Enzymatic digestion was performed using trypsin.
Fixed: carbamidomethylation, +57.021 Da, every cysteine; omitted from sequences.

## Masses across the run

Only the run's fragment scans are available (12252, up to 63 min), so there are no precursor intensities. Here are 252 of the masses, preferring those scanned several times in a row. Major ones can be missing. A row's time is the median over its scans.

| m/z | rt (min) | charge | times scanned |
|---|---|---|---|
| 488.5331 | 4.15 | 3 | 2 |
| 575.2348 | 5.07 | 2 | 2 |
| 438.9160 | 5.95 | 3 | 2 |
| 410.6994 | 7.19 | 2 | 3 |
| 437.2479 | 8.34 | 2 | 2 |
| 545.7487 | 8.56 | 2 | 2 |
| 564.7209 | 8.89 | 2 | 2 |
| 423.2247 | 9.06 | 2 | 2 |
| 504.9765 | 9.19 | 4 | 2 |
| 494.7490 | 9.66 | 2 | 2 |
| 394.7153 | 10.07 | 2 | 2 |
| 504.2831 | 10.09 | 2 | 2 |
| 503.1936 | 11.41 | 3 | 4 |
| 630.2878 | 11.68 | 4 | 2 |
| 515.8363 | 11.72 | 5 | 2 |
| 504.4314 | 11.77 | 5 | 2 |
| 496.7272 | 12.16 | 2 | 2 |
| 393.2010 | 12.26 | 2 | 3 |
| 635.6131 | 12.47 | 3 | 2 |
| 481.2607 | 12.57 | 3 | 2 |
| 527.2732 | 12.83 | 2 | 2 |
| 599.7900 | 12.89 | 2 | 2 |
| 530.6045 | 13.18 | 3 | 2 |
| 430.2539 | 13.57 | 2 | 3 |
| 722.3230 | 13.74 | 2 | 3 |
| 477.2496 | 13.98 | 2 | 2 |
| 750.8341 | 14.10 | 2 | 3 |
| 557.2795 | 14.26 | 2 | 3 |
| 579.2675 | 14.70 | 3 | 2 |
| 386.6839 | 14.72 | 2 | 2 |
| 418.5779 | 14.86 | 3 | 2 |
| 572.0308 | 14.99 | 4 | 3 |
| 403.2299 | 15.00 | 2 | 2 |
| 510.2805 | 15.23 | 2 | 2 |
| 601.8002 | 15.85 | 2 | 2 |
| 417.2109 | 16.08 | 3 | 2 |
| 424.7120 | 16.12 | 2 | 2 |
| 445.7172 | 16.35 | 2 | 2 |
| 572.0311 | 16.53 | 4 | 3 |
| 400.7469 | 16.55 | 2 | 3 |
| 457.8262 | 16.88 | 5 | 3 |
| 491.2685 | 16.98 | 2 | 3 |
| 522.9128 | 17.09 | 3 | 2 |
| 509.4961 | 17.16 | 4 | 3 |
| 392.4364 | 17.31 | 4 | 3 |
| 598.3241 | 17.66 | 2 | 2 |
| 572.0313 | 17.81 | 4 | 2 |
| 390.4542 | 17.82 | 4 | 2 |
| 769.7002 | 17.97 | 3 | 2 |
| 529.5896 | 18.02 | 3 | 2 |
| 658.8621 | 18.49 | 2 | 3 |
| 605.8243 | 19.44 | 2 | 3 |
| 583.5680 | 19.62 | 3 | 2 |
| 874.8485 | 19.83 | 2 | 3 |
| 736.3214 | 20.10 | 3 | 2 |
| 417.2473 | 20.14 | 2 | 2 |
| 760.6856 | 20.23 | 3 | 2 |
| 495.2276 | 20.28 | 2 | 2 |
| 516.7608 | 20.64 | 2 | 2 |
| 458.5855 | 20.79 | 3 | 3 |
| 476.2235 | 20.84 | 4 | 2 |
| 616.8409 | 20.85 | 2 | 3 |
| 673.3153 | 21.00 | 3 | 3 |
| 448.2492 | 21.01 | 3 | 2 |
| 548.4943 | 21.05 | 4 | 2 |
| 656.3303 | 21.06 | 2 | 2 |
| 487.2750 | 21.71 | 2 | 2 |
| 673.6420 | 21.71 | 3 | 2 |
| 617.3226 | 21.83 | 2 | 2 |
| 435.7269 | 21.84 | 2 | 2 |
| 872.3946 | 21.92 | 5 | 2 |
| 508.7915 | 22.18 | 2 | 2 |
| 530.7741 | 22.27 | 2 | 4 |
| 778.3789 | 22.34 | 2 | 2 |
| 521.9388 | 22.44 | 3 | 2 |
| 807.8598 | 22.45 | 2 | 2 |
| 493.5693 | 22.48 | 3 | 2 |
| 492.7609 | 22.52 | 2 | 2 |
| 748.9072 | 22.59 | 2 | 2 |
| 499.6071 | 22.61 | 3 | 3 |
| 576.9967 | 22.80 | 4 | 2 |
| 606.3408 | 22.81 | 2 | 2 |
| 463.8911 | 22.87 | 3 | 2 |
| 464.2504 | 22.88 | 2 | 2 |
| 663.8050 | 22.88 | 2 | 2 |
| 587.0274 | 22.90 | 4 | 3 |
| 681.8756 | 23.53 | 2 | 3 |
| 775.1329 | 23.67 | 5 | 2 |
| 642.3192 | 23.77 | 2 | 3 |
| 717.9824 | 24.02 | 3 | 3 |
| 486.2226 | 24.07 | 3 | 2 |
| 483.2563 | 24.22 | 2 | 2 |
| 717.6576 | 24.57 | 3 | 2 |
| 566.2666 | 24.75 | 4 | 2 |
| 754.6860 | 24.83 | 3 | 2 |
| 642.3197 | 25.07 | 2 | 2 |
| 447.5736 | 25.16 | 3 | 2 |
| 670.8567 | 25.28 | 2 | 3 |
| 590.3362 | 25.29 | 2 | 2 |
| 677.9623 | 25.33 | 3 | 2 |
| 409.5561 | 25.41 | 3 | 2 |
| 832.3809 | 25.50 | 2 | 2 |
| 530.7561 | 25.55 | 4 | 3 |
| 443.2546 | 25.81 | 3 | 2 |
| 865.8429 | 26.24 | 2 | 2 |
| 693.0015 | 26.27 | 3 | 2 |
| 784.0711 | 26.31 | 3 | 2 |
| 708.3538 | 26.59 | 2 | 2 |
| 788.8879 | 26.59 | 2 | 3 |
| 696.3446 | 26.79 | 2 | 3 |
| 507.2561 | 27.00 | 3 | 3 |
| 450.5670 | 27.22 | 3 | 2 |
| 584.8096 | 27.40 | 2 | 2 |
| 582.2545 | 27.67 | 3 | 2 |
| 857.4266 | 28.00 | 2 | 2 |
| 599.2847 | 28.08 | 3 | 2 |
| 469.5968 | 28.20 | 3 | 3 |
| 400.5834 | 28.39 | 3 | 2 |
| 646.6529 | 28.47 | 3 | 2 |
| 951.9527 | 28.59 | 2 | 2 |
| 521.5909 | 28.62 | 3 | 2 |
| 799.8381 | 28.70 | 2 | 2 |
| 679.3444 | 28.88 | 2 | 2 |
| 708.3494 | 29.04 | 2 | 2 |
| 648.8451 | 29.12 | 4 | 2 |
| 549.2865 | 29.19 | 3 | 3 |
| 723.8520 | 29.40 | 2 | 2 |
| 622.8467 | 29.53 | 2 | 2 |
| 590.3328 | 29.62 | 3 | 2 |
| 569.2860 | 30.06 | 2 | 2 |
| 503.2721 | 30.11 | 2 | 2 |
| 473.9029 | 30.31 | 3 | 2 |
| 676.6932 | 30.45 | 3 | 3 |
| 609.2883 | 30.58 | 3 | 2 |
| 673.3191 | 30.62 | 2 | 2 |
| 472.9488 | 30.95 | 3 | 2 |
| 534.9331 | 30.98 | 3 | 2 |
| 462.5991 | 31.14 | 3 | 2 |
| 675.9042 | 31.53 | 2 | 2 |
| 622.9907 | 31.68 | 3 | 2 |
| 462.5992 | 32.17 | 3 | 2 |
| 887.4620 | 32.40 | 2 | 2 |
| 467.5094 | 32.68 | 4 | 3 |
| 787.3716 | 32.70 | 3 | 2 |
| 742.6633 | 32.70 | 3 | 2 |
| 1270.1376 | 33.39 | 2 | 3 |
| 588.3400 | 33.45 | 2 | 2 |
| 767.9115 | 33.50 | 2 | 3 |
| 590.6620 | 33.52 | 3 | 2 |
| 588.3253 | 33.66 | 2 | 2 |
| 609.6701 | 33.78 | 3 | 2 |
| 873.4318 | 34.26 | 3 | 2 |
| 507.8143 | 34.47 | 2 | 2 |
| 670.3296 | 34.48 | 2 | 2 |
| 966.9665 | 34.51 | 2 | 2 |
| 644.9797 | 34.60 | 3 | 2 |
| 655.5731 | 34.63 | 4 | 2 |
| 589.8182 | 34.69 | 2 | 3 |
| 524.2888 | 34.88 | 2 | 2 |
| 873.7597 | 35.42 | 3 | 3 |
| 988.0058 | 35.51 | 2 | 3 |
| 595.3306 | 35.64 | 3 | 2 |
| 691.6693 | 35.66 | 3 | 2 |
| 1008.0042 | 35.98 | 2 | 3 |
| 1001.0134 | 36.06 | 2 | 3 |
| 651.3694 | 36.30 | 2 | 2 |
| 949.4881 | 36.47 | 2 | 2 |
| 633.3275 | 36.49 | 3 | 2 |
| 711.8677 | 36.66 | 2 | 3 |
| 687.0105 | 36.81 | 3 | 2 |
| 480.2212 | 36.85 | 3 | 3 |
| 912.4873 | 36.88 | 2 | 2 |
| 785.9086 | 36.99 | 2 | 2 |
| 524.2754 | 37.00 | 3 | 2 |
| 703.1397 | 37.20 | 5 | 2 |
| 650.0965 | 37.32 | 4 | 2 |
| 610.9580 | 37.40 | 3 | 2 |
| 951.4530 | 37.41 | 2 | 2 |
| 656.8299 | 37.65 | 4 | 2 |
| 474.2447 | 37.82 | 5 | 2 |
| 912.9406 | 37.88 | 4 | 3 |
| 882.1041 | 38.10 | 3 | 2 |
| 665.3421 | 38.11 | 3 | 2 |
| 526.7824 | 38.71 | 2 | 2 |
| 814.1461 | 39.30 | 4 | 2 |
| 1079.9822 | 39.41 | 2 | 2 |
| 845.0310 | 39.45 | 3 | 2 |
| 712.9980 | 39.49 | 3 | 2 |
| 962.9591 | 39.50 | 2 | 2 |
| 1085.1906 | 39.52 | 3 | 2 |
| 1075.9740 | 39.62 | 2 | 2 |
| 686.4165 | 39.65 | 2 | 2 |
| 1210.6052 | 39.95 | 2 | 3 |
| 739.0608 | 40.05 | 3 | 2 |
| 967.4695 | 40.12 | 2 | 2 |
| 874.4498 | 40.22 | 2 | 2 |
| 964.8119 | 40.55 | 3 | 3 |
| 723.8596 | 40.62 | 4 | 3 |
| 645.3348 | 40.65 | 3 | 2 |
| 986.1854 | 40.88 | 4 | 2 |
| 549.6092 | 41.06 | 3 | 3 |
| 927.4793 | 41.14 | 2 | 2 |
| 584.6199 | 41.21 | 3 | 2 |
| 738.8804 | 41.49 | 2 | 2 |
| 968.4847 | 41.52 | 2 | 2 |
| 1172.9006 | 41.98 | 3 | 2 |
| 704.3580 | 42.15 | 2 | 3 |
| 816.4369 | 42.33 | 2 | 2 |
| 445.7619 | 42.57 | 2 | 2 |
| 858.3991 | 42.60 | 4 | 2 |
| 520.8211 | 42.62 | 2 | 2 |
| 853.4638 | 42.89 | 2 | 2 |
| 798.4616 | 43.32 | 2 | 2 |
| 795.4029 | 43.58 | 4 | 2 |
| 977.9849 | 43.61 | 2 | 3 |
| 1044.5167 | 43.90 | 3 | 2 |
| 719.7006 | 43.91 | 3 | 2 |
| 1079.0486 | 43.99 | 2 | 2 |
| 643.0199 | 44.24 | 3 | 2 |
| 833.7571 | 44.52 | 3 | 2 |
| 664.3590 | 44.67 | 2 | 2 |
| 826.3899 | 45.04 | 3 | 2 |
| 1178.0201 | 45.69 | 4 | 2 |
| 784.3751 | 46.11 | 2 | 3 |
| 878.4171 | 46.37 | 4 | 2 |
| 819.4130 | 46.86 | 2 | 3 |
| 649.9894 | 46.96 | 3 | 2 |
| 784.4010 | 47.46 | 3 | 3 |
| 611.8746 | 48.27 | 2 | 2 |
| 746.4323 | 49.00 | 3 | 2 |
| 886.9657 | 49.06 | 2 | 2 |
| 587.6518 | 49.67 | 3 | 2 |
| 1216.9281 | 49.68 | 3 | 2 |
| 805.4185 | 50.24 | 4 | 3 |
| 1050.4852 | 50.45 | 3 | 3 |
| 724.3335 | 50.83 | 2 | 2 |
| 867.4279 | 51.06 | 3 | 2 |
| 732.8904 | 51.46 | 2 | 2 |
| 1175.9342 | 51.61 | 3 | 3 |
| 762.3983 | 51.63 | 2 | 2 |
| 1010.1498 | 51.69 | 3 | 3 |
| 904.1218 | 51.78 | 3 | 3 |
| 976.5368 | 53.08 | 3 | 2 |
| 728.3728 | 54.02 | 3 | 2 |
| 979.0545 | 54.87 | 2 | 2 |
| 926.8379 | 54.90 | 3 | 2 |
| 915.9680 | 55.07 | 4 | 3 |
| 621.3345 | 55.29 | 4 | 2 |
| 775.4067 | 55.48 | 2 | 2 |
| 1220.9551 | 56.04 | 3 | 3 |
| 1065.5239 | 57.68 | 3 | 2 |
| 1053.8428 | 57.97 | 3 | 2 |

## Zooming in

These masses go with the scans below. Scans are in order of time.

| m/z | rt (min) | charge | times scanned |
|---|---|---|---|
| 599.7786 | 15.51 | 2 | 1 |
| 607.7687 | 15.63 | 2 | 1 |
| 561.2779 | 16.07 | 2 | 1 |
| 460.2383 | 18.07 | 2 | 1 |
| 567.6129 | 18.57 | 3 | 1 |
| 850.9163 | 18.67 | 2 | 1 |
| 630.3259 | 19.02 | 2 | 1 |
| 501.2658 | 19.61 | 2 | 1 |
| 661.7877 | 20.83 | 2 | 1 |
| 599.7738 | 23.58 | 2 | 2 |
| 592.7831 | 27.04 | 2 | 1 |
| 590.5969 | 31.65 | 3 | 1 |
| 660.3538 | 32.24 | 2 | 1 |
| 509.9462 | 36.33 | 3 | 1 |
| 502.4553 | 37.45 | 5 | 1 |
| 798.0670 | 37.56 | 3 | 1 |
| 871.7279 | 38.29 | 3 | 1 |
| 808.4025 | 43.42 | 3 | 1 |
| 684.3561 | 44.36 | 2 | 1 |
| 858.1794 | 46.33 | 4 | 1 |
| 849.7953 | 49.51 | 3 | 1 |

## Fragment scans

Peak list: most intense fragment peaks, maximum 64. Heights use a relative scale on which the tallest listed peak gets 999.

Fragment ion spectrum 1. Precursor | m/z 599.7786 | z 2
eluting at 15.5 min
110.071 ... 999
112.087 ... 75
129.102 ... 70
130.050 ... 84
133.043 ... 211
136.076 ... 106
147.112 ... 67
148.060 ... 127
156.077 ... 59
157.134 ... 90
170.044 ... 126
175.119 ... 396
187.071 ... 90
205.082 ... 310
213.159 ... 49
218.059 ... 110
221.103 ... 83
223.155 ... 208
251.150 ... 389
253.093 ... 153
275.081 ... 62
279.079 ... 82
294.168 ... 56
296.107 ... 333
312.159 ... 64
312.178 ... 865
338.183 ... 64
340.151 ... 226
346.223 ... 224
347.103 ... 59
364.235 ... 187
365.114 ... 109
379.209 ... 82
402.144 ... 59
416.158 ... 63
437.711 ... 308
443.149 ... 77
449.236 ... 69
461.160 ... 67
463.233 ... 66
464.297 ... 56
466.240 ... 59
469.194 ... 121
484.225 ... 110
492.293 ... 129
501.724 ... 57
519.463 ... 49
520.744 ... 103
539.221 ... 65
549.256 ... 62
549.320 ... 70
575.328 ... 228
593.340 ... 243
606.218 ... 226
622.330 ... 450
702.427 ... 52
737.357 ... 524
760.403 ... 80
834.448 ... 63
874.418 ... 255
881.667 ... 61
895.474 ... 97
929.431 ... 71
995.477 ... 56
Labelled peaks:
y1	148.060
y2	205.082
y3	365.114
y6	606.218
b2	251.150
b3	364.235
b4	492.293
b5	593.340
b8	834.448
y1-18	130.050
y2-18	187.071
y3-18	347.103
b3-18	346.223
b5-18	575.328
b7-17	760.403
a2	223.155
a4	464.297
GCG internal	275.081
PSGC internal	402.144
immonium H	110.071
immonium C(cam)	133.043
Match: HLIQTPSGCGE, probability 0.99

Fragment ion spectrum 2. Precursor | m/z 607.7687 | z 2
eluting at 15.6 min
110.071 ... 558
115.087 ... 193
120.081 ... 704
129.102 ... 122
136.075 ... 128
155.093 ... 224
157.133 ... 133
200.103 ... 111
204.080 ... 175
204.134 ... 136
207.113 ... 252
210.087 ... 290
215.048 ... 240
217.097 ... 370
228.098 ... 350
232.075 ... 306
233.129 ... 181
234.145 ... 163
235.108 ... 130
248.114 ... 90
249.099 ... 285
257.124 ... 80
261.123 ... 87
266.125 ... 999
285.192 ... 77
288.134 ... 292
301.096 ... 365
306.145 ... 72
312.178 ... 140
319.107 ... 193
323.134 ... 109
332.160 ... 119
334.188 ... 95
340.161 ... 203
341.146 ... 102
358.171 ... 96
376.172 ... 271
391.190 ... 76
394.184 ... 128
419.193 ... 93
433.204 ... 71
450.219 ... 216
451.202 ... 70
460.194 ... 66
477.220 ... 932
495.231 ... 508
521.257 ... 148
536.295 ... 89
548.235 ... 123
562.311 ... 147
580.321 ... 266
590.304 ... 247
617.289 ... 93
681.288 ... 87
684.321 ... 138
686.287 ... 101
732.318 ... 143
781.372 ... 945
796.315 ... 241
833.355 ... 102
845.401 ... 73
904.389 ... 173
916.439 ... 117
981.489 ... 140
Labelled peaks:
y2	204.134
y4	433.204
y6^2+	341.146
y7	796.315
b2	235.108
b3	306.145
b6	681.288
y1-18	129.102
y6-64	617.289
y7-64	732.318
y8-64	845.401
y9-64	916.439
b2-18	217.097
b3-18	288.134
a2	207.113
immonium F	120.081
Match: FSALDM(ox)TNN(deam)GK, probability 0.75 / FSALDM(ox)TN(deam)NGK, probability 0.05 / another sequence or form, probability 0.20

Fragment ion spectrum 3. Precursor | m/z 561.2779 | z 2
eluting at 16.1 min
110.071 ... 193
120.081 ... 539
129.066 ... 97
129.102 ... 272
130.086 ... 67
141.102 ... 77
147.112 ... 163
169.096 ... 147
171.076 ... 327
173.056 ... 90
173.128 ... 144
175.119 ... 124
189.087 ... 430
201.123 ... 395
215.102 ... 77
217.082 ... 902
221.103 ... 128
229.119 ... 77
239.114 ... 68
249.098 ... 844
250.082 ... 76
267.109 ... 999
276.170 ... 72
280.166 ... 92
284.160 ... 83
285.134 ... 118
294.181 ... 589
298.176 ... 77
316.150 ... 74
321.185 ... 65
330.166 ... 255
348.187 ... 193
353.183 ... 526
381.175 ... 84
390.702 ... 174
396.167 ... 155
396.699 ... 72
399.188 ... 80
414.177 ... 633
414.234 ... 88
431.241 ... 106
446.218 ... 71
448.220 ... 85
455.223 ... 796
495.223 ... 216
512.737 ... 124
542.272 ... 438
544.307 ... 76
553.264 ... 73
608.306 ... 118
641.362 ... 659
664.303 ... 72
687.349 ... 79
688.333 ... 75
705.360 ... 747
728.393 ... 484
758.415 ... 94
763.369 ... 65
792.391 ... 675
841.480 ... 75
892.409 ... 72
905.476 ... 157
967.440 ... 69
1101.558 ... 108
Labelled peaks:
y1	147.112
y3	348.187
y4	495.223
y5	608.306
y6	705.360
y6^2+	353.183
y7	792.391
y7^2+	396.699
y8	905.476
b2	217.082
b3	330.166
y1-18	129.102
y1-17	130.086
y5-64	544.307
y6-64	641.362
y6-18	687.349
y6-17	688.333
y6-64^2+	321.185
y7-64	728.393
y8-64	841.480
b4-18	399.188
a2	189.087
ISP-18 internal	280.166
ISP internal	298.176
DIS internal	316.150
Match: TDISPLM(ox)NSK, probability 0.99

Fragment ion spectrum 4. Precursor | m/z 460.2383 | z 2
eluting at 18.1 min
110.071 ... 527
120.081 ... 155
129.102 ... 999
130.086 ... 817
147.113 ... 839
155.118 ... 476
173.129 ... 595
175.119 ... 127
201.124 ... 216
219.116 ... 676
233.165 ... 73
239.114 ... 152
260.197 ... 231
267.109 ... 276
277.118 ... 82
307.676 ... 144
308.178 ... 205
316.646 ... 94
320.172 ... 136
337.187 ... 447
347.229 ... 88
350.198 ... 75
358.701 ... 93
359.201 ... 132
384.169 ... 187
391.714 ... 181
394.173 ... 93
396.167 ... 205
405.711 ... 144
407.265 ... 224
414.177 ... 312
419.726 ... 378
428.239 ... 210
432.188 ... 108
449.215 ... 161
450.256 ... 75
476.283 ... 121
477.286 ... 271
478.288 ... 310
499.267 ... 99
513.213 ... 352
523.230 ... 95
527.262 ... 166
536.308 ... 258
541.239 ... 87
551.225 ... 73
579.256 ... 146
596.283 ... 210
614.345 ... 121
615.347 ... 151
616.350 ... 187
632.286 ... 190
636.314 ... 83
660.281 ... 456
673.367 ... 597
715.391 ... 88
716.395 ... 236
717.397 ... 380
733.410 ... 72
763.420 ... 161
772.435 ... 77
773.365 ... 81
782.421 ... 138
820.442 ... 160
Labelled peaks:
y1	147.113
y2	260.197
y3	407.265
y4	536.308
y5	673.367
y5^2+	337.187
y6	772.435
b3	384.169
b4	513.213
b5	660.281
b6	773.365
y1-18	129.102
y1-17	130.086
b3-64	320.172
b4-64	449.215
b5-64	596.283
a2	219.116
a5	632.286
precursor-64^2+	428.239
HEF-18 internal	396.167
HEF internal	414.177
HEFI internal	527.262
immonium H	110.071
immonium F	120.081
Match: M(ox)VHEFIK, probability 0.99

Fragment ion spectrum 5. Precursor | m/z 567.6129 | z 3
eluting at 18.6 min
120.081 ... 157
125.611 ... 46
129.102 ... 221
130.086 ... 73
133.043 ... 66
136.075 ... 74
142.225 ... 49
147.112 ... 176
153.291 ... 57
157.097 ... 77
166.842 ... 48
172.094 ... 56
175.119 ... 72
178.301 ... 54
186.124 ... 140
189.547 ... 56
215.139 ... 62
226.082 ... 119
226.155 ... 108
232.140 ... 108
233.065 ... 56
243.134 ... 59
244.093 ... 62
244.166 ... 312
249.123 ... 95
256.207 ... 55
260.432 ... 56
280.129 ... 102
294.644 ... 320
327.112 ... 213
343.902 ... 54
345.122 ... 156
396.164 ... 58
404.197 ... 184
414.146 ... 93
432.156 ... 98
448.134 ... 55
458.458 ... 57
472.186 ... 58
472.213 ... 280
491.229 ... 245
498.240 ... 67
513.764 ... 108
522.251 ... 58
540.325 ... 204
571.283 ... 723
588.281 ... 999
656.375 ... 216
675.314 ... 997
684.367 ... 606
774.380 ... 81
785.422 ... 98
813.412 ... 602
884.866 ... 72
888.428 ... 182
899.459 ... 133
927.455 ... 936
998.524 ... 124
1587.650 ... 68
Labelled peaks:
y1	147.112
y2	244.166
y3	404.197
y4	491.229
y5	588.281
y5^2+	294.644
y6	675.314
y7	774.380
y8	888.428
b4	472.213
b5	571.283
b6	684.367
b7	813.412
b8	927.455
b9^2+	513.764
y1-18	129.102
y1-17	130.086
y2-18	226.155
a6	656.375
a8	899.459
LE-28 internal	215.139
EN-18 internal	226.082
LE internal	243.134
EN internal	244.093
PSC-18 internal	327.112
PSC internal	345.122
SPSC internal	432.156
immonium C(cam)	133.043
Match: ARDEVLENVSPSCPK, probability 0.99

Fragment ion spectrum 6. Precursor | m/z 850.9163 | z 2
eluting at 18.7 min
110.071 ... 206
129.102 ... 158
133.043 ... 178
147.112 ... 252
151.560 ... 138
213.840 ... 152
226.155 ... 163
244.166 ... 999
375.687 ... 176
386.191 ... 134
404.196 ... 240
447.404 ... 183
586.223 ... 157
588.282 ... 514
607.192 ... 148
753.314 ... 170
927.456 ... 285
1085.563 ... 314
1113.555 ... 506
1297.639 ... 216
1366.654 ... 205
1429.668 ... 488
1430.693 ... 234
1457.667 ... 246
Same neutral mass as scan 5, at another charge and at about the same time. The peaks in common include scan 5's b8, y1, y2, y3 and y5.
Labelled peaks:
y1	147.112
y2	244.166
y3	404.196
y5	588.282
b8	927.456
b10	1113.555
b12	1297.639
b13	1457.667
y1-18	129.102
y2-18	226.155
a10	1085.563
a13	1429.668
immonium C(cam)	133.043
Match: ARDEVLENVSPSCPK, probability 0.90

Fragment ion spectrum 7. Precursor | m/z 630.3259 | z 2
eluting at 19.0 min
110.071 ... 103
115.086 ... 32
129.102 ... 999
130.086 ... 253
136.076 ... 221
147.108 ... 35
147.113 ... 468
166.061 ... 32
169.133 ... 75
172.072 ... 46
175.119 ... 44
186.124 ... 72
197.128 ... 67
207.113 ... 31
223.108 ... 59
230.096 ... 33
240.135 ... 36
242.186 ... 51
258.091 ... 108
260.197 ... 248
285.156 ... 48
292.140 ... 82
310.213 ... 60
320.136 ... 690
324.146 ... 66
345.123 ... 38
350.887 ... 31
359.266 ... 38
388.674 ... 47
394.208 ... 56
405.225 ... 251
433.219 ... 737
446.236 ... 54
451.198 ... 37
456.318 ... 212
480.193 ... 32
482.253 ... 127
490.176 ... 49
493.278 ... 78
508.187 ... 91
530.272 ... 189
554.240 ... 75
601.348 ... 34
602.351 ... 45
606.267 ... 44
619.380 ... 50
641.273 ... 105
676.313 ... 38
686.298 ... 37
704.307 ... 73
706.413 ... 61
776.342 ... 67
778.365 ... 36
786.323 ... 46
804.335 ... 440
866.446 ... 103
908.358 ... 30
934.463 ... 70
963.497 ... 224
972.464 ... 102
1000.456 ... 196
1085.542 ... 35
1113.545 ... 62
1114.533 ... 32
Labelled peaks: none made
Match: no peptide assigned

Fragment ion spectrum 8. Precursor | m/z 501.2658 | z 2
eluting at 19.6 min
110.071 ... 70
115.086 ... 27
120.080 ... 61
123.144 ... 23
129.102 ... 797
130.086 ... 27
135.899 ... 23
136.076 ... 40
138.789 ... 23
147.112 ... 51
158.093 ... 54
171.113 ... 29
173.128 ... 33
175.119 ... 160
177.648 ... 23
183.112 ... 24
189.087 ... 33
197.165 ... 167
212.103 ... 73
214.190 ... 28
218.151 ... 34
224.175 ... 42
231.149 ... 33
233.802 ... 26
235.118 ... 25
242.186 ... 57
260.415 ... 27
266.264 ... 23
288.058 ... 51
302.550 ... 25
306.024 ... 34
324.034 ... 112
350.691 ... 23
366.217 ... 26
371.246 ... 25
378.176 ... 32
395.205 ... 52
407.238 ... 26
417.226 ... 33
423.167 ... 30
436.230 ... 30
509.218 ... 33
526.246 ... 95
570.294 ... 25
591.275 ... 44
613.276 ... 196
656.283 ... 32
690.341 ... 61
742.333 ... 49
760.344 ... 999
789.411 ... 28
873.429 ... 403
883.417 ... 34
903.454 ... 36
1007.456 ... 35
Labelled peaks:
y1	175.119
y3	395.205
y4	526.246
y5	613.276
y6	760.344
y7	873.429
b2	242.186
y1-17	158.093
y3-17	378.176
y4-17	509.218
y6-18	742.333
b2-18	224.175
b3-18	371.246
a2	214.190
FSMG internal	423.167
immonium F	120.080
immonium Y	136.076
Match: KIFSMGYR, probability 0.99

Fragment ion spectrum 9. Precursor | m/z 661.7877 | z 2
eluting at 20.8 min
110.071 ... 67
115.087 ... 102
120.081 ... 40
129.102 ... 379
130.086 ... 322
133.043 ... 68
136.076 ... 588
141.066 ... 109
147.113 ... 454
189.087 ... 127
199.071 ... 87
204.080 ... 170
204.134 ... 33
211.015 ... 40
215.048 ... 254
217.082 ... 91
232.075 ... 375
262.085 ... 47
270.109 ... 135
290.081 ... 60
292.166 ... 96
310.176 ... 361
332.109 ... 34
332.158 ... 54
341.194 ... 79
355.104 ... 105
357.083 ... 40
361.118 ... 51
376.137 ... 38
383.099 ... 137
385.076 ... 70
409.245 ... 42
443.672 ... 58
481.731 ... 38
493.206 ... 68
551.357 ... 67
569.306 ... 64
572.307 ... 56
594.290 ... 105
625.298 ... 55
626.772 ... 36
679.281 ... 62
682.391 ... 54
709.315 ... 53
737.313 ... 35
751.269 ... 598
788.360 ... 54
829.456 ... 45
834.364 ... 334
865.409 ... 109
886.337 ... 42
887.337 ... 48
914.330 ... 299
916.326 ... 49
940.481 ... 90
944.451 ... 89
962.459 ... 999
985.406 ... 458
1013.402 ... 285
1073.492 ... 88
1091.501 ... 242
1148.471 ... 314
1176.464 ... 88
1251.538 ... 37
Labelled peaks:
y1	147.113
y2	310.176
y3	409.245
y4	572.307
y5	709.315
y7	865.409
y8	962.459
y8^2+	481.731
y9	1091.501
y10	1251.538
b2	232.075
b3	361.118
b7	751.269
b8	914.330
b9	1013.402
b10	1176.464
y1-18	129.102
y1-17	130.086
y2-18	292.166
y8-18	944.451
y9-18	1073.492
a2	204.080
a8	886.337
a9	985.406
a10	1148.471
CE-28 internal	262.085
CE internal	290.081
immonium C(cam)	133.043
immonium Y	136.076
Match: ACEPGVDYVYK with a sodium ion in place of a proton (+21.982 Da); the site is not settled, probability 0.90

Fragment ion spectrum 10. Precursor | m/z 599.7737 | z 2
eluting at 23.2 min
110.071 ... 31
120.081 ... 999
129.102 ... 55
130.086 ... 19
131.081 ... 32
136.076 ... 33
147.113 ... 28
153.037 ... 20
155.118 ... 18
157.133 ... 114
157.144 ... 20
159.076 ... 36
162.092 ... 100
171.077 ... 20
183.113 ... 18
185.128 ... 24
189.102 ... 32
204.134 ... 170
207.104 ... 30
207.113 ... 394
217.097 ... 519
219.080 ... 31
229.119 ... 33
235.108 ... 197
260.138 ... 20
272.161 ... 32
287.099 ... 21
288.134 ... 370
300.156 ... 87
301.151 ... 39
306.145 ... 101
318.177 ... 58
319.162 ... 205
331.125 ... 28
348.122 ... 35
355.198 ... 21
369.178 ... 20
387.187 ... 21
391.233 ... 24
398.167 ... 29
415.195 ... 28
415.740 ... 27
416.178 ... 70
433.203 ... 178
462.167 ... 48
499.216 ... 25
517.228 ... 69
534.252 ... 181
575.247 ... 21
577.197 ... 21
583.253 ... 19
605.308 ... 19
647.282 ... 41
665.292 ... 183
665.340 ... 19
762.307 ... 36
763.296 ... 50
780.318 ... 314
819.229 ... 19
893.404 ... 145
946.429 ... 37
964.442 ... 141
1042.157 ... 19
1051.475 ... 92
Labelled peaks:
y1	147.113
y2	204.134
y3	319.162
y4	433.203
y7	780.318
y8	893.404
y9	964.442
y10	1051.475
b2	235.108
b3	306.145
b5	534.252
b6	665.292
y1-18	129.102
y1-17	130.086
y3-18	301.151
y4-18	415.195
y4-17	416.178
y5-17	517.228
y7-18	762.307
y7-17	763.296
y9-18	946.429
b2-18	217.097
b3-18	288.134
b6-18	647.282
a2	207.113
SA-28 internal	131.081
AL-28 internal	157.133
SA internal	159.076
AL internal	185.128
LD internal	229.119
SAL internal	272.161
NN(deam)G internal	287.099
ALD internal	300.156
TNN(deam) internal	331.125
DMT internal	348.122
SALD internal	387.187
DMTN internal	462.167
immonium F	120.081
Match: FSALDMTNN(deam)GK, probability 0.85 / FSALDMTN(deam)NGK, probability 0.10

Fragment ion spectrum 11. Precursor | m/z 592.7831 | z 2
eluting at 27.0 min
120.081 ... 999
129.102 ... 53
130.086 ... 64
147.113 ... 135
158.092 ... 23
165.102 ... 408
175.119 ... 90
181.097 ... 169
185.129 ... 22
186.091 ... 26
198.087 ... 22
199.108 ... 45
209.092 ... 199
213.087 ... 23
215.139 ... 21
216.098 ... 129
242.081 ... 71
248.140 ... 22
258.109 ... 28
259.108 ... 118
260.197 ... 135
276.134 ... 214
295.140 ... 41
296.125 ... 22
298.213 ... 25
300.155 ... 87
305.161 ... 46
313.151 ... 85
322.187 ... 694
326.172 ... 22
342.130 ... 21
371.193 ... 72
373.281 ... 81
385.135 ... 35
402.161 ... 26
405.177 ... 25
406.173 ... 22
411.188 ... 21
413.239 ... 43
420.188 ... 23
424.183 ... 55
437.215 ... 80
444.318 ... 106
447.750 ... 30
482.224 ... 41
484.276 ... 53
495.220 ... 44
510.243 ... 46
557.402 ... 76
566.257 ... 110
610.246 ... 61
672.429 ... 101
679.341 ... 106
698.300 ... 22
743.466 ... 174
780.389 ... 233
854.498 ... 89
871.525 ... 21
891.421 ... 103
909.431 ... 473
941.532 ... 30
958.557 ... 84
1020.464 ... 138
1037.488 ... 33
Labelled peaks:
y1	175.119
y2	322.187
y3	437.215
y4	566.257
y5	679.341
y6	780.389
y7	909.431
y8	1037.488
b2	276.134
b3	405.177
y1-17	158.092
y2-17	305.161
y3-17	420.188
y7-18	891.421
y8-17	1020.464
y8-18^2+	510.243
b2-17	259.108
a2	248.140
TL internal	215.139
QE internal	258.109
immonium F	120.081
Match: FQETLEDFR, probability 0.99
Likely also present: EPSQADIALLK/2 at m/z 592.83, with y1 147.113, y2 260.197, y3 373.281, y4 444.318, y5 557.402, y6 672.429, y7 743.466, y8 871.525, y9 958.557

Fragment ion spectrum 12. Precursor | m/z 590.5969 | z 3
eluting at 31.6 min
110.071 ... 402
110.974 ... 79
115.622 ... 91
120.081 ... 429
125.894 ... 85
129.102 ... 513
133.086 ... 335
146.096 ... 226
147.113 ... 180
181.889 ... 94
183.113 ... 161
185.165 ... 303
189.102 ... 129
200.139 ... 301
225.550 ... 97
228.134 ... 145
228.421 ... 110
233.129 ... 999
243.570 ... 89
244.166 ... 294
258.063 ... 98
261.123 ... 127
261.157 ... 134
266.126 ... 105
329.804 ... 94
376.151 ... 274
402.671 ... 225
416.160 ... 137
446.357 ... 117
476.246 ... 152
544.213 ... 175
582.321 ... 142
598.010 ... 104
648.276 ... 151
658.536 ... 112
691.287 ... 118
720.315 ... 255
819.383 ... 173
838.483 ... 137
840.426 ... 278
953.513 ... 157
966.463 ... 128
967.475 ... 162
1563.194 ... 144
Labelled peaks:
y1	147.113
y2	261.157
y4	476.246
y6	720.315
y7	819.383
y8	966.463
b2	261.123
b3	376.151
b6^2+	402.671
y1-18	129.102
a2	233.129
DYH internal	416.160
DYHQ internal	544.213
immonium H	110.071
immonium F	120.081
Match: (+26)-SFDYHQFVDETNNK, probability 0.85 / another sequence or form, probability 0.15

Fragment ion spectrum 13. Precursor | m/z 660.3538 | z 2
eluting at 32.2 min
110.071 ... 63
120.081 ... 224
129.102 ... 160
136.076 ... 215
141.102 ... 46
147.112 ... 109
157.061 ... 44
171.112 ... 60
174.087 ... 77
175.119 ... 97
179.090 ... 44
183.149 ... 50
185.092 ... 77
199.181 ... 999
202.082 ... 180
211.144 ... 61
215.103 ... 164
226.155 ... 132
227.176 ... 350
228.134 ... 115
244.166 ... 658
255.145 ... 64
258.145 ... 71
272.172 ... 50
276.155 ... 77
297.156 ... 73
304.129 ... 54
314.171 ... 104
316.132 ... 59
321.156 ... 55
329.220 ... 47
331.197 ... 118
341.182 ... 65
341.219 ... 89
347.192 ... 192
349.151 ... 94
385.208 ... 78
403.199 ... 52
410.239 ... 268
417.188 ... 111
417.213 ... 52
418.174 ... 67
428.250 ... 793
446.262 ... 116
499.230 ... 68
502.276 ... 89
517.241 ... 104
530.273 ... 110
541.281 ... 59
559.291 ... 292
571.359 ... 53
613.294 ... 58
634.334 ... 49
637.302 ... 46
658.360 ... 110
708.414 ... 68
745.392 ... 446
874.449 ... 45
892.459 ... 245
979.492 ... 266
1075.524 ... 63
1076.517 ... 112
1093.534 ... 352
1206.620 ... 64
Labelled peaks:
y1	147.112
y2	244.166
y3	331.197
y5	559.291
y6	658.360
y7	745.392
y9	979.492
y10	1093.534
y11	1206.620
b2	227.176
b3	341.219
b4	428.250
b8	892.459
y1-18	129.102
y2-18	226.155
y3-17	314.171
y5-18	541.281
y10-18	1075.524
y10-17	1076.517
b4-18	410.239
b8-18	874.449
a2	199.181
NS-28 internal	174.087
PS internal	185.092
NS internal	202.082
LN internal	228.134
MPS internal	316.132
NSF internal	349.151
immonium F	120.081
Match: ILNSFSVMPSPK, probability 0.99

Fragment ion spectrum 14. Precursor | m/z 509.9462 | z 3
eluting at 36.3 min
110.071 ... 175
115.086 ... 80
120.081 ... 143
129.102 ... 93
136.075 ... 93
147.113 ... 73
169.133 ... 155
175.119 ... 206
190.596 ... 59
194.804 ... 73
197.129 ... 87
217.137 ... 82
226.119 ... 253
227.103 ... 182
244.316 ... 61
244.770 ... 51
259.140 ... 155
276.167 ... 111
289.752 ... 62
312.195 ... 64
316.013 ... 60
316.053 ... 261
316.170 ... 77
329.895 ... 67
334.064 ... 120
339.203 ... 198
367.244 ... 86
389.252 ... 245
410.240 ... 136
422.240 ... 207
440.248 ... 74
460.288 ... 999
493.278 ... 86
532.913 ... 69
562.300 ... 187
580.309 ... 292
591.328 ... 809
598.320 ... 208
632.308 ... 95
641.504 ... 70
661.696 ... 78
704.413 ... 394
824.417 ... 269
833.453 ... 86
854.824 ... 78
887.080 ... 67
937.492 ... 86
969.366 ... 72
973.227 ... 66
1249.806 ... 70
Labelled peaks:
y1	175.119
y2	276.167
y3	389.252
y4	460.288
y5	591.328
y6	704.413
y7	833.453
b4	410.240
b6	598.320
b8	824.417
b9	937.492
y2-17	259.140
b5-18	493.278
b6-18	580.309
PQ internal	226.119
PE internal	227.103
LMA internal	316.170
PQL internal	339.203
PQLT internal	440.248
Match: APQLTSPELMALTR, probability 0.99

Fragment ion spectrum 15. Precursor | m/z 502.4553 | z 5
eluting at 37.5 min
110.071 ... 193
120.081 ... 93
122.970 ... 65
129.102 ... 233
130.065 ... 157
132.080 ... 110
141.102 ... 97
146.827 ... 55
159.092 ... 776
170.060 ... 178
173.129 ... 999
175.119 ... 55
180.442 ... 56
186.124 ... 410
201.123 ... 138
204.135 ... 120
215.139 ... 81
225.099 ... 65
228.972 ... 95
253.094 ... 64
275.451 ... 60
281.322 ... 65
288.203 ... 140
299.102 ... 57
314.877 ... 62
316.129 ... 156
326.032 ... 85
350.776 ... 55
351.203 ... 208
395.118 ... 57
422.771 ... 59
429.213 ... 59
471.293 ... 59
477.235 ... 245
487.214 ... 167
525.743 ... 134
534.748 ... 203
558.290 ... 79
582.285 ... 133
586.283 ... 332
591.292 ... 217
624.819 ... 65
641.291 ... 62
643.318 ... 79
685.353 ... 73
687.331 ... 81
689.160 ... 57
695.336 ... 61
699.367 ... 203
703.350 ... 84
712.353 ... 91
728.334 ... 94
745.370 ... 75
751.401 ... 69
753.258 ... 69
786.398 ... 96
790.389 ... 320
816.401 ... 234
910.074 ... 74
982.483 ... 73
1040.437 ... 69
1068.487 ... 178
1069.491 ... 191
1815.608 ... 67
Labelled peaks:
y2	204.135
y3	351.203
y6	745.370
y7	816.401
y8^2+	477.235
y9	1068.487
y9^2+	534.748
y10^2+	591.292
y12^2+	712.353
b2	201.123
b7	687.331
b8	786.398
y1-18	129.102
y2-18	186.124
y6-17	728.334
y9-18^2+	525.743
y10-18^2+	582.285
y12-18^2+	703.350
a2	173.129
N(deam)H-28 internal	225.099
N(deam)H internal	253.094
WE internal	316.129
IWE internal	429.213
immonium H	110.071
immonium F	120.081
immonium W	159.092
y9 isotope	1069.491
Match: TVGGKEDVIWELLN(deam)HAQEHFGK, probability 0.99

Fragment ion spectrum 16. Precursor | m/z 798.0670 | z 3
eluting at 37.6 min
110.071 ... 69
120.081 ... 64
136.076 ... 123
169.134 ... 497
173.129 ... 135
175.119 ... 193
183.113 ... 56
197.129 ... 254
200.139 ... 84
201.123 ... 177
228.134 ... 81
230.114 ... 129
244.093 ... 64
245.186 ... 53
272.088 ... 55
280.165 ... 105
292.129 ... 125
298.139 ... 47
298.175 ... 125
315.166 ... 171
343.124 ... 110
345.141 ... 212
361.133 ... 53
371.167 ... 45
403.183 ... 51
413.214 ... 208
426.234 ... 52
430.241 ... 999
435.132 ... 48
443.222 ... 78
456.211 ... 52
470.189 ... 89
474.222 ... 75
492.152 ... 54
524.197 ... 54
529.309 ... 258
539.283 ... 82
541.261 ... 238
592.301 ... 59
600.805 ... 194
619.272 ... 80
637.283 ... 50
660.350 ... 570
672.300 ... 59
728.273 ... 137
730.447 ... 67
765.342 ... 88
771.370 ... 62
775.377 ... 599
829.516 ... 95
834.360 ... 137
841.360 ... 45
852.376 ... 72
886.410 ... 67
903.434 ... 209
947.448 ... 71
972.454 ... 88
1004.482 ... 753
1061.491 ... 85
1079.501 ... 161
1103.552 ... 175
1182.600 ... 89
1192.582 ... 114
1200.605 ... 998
Labelled peaks:
y1	175.119
y4	430.241
y5	529.309
y6	660.350
y7	775.377
y8	903.434
y9	1004.482
y10	1103.552
y11	1200.605
y11^2+	600.805
b2	201.123
b4	403.183
b5	474.222
b6	637.283
b7	765.342
b8	852.376
b10	1079.501
b11	1192.582
y4-17	413.214
y8-17	886.410
y11-18	1182.600
b2-18	183.113
b3-18	298.139
b5-18	456.211
b6-18	619.272
b8-18	834.360
b9-18	947.448
b10-18	1061.491
a2	173.129
PV-28 internal	169.134
PV internal	197.129
IN-28 internal	200.139
IN internal	228.134
TQ internal	230.114
QD internal	244.093
PVT-18 internal	280.165
YQ internal	292.129
PVT internal	298.175
SIN internal	315.166
TQD internal	345.141
SDSA internal	361.133
PVTQ internal	426.234
QSIN internal	443.222
PVTQD internal	541.261
PVTQDM internal	672.300
immonium Y	136.076
Match: LSDSAYQSINIPVTQDMVPSAR, probability 0.99

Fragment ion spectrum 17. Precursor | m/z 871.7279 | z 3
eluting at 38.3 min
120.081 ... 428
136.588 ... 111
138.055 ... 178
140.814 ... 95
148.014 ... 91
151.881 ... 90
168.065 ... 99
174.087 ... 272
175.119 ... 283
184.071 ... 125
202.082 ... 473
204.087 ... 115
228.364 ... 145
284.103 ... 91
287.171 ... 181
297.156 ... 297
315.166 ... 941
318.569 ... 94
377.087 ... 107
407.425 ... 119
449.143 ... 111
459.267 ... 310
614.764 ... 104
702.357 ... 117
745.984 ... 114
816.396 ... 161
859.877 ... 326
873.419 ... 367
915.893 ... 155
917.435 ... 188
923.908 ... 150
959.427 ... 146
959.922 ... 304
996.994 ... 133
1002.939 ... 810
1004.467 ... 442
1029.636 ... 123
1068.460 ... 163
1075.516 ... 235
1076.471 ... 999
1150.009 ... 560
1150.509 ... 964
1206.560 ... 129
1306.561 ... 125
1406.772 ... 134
Labelled peaks:
y1	175.119
y4	459.267
y6	702.357
y7	816.396
y8	917.435
y9	1004.467
y10	1075.516
y15^2+	859.877
y16^2+	923.908
y17^2+	959.427
y18^2+	1002.939
y19^2+	1076.471
y20^2+	1150.009
y21^2+	1206.560
b2	202.082
b3	315.166
b11	1306.561
b2-18	184.071
b3-18	297.156
a2	174.087
a3	287.171
immonium F	120.081
y17^2+ isotope	959.922
y20^2+ isotope	1150.509
Match: NSLFFSAQPYEMTASTNNEGNLR and a sodium ion in place of a proton (+21.982 Da), position not fixed by the fragments, probability 0.90

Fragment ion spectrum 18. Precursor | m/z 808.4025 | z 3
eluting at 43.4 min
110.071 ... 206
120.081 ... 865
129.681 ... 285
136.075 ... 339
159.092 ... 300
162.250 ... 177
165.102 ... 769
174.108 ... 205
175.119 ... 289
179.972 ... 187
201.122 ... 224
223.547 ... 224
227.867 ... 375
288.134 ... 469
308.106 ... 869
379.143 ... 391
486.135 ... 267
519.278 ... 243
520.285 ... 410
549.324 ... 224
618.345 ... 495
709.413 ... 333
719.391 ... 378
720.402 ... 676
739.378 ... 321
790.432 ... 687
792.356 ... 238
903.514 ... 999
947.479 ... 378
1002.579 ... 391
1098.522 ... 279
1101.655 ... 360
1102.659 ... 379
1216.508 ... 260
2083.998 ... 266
Labelled peaks:
y4	519.278
y5	618.345
y6	719.391
y7	790.432
y8	903.514
y9	1002.579
y10	1101.655
b2	308.106
b3	379.143
b6	792.356
TV internal	201.122
immonium F	120.081
immonium W	159.092
y10 isotope	1102.659
Match: FCALNWEDQSAVVLATVDKEK, probability 0.99

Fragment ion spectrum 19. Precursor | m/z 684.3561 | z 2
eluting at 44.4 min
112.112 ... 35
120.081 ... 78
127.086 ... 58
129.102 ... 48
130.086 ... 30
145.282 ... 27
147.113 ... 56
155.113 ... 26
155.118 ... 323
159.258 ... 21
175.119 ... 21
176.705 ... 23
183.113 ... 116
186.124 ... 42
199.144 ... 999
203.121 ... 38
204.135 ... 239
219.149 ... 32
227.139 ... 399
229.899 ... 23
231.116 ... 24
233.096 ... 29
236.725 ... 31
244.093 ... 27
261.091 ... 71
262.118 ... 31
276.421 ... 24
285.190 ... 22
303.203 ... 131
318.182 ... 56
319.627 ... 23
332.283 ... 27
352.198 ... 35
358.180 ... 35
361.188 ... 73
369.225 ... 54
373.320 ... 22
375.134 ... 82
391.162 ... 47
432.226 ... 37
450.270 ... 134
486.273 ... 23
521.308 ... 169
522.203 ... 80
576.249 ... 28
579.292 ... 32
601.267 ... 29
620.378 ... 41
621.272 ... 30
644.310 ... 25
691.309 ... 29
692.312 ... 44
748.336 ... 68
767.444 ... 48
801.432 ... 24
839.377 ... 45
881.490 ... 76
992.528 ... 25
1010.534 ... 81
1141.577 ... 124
Labelled peaks:
y1	147.113
y2	204.135
y3	303.203
y4	450.270
y5	521.308
y6	620.378
y7	767.444
y8	881.490
y9	1010.534
y10	1141.577
b2	227.139
b3	358.180
b5	601.267
b6	748.336
y1-18	129.102
y1-17	130.086
y2-18	186.124
y3-18	285.190
y9-18	992.528
a2	199.144
VM-28 internal	203.121
VM internal	231.116
ME-28 internal	233.096
EN internal	244.093
ME internal	261.091
NF internal	262.118
FVA internal	318.182
NFV internal	361.188
MEN internal	375.134
ENF internal	391.162
NFVA internal	432.226
MENF internal	522.203
immonium F	120.081
Match: (+26)-TVMENFVAFVGK, probability 0.85 / another sequence or form, probability 0.15

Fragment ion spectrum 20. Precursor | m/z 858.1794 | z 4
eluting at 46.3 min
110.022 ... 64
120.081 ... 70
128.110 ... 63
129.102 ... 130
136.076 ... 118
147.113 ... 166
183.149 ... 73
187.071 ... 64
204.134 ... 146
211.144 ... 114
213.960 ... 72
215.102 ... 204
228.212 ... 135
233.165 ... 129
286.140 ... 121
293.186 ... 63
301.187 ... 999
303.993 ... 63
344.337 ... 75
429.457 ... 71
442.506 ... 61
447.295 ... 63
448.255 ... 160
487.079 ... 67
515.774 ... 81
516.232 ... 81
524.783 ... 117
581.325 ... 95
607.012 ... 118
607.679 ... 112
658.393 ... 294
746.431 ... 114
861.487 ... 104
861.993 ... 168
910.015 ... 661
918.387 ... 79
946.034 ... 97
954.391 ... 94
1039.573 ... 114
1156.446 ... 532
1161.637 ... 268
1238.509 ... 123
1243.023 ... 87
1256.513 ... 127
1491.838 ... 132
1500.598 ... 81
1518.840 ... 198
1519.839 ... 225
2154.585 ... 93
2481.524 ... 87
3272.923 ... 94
Labelled peaks:
y1	147.113
y2	204.134
y3	301.187
y4	448.255
y6	658.393
y18^2+	861.487
y19^2+	910.015
y19^3+	607.012
b8	954.391
b10	1156.446
y1-18	129.102
a2	233.165
LP-28 internal	183.149
GE internal	187.071
LP internal	211.144
DV internal	215.102
VDA internal	286.140
immonium F	120.081
immonium Y	136.076
y18^2+ isotope	861.993
Match: IFGEDDNYSDVVDAAPPTRPGAGAGSVLPLFPGK, probability 0.90

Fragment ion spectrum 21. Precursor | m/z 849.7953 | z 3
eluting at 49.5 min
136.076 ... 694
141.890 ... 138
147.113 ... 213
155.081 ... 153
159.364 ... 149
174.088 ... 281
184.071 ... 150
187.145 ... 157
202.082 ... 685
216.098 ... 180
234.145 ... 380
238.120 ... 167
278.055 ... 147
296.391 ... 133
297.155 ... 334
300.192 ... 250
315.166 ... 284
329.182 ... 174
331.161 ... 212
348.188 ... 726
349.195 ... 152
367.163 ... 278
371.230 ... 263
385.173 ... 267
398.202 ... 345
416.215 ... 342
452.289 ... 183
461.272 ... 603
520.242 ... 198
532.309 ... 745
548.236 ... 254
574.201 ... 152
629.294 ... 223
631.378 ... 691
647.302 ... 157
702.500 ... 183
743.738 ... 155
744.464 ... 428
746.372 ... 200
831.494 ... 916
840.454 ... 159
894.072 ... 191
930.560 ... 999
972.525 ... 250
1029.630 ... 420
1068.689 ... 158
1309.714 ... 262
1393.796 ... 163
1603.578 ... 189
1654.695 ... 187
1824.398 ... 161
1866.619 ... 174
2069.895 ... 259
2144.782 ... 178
Labelled peaks:
y1	147.113
y2	234.145
y3	348.188
y4	461.272
y5	532.309
y6	631.378
y7	744.464
y8	831.494
y9	930.560
y10	1029.630
b2	202.082
b3	315.166
b4	416.215
y3-17	331.161
b2-18	184.071
b3-18	297.155
b4-18	398.202
b8-17	840.454
a2	174.088
PG internal	155.081
TN internal	216.098
VSI internal	300.192
LTN internal	329.182
SIVA internal	371.230
PGTE internal	385.173
PGTEY internal	548.236
PGTEYV internal	647.302
immonium Y	136.076
Match: NSITLTNLNPGTEYVVSIVALNSK, probability 0.99

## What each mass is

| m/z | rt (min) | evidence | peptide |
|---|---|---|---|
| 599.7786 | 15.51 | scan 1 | HLIQTPSGCGE |
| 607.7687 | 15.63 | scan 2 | FSALDM(ox)TNN(deam)GK (site uncertain) |
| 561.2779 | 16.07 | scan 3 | TDISPLM(ox)NSK |
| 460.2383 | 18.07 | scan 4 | M(ox)VHEFIK |
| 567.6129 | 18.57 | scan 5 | ARDEVLENVSPSCPK |
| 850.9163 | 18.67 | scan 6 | ARDEVLENVSPSCPK |
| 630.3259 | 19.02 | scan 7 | unknown |
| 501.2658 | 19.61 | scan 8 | KIFSMGYR |
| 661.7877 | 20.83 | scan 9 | ACEPGVDYVYK with a sodium ion in place of a proton (+21.982 Da) (unlocalised) |
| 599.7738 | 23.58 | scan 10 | FSALDMTNN(deam)GK (site uncertain) |
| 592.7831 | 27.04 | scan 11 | FQETLEDFR |
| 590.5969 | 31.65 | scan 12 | (+26)-SFDYHQFVDETNNK |
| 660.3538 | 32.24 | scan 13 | ILNSFSVMPSPK |
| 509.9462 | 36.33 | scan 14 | APQLTSPELMALTR |
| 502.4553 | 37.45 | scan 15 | TVGGKEDVIWELLN(deam)HAQEHFGK |
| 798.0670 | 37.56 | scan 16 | LSDSAYQSINIPVTQDMVPSAR |
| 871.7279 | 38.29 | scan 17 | NSLFFSAQPYEMTASTNNEGNLR and a sodium ion in place of a proton (+21.982 Da), position not fixed by the fragments |
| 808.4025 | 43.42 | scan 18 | FCALNWEDQSAVVLATVDKEK |
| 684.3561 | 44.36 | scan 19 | (+26)-TVMENFVAFVGK |
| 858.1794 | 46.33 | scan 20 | IFGEDDNYSDVVDAAPPTRPGAGAGSVLPLFPGK |
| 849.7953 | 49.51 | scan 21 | NSITLTNLNPGTEYVVSIVALNSK |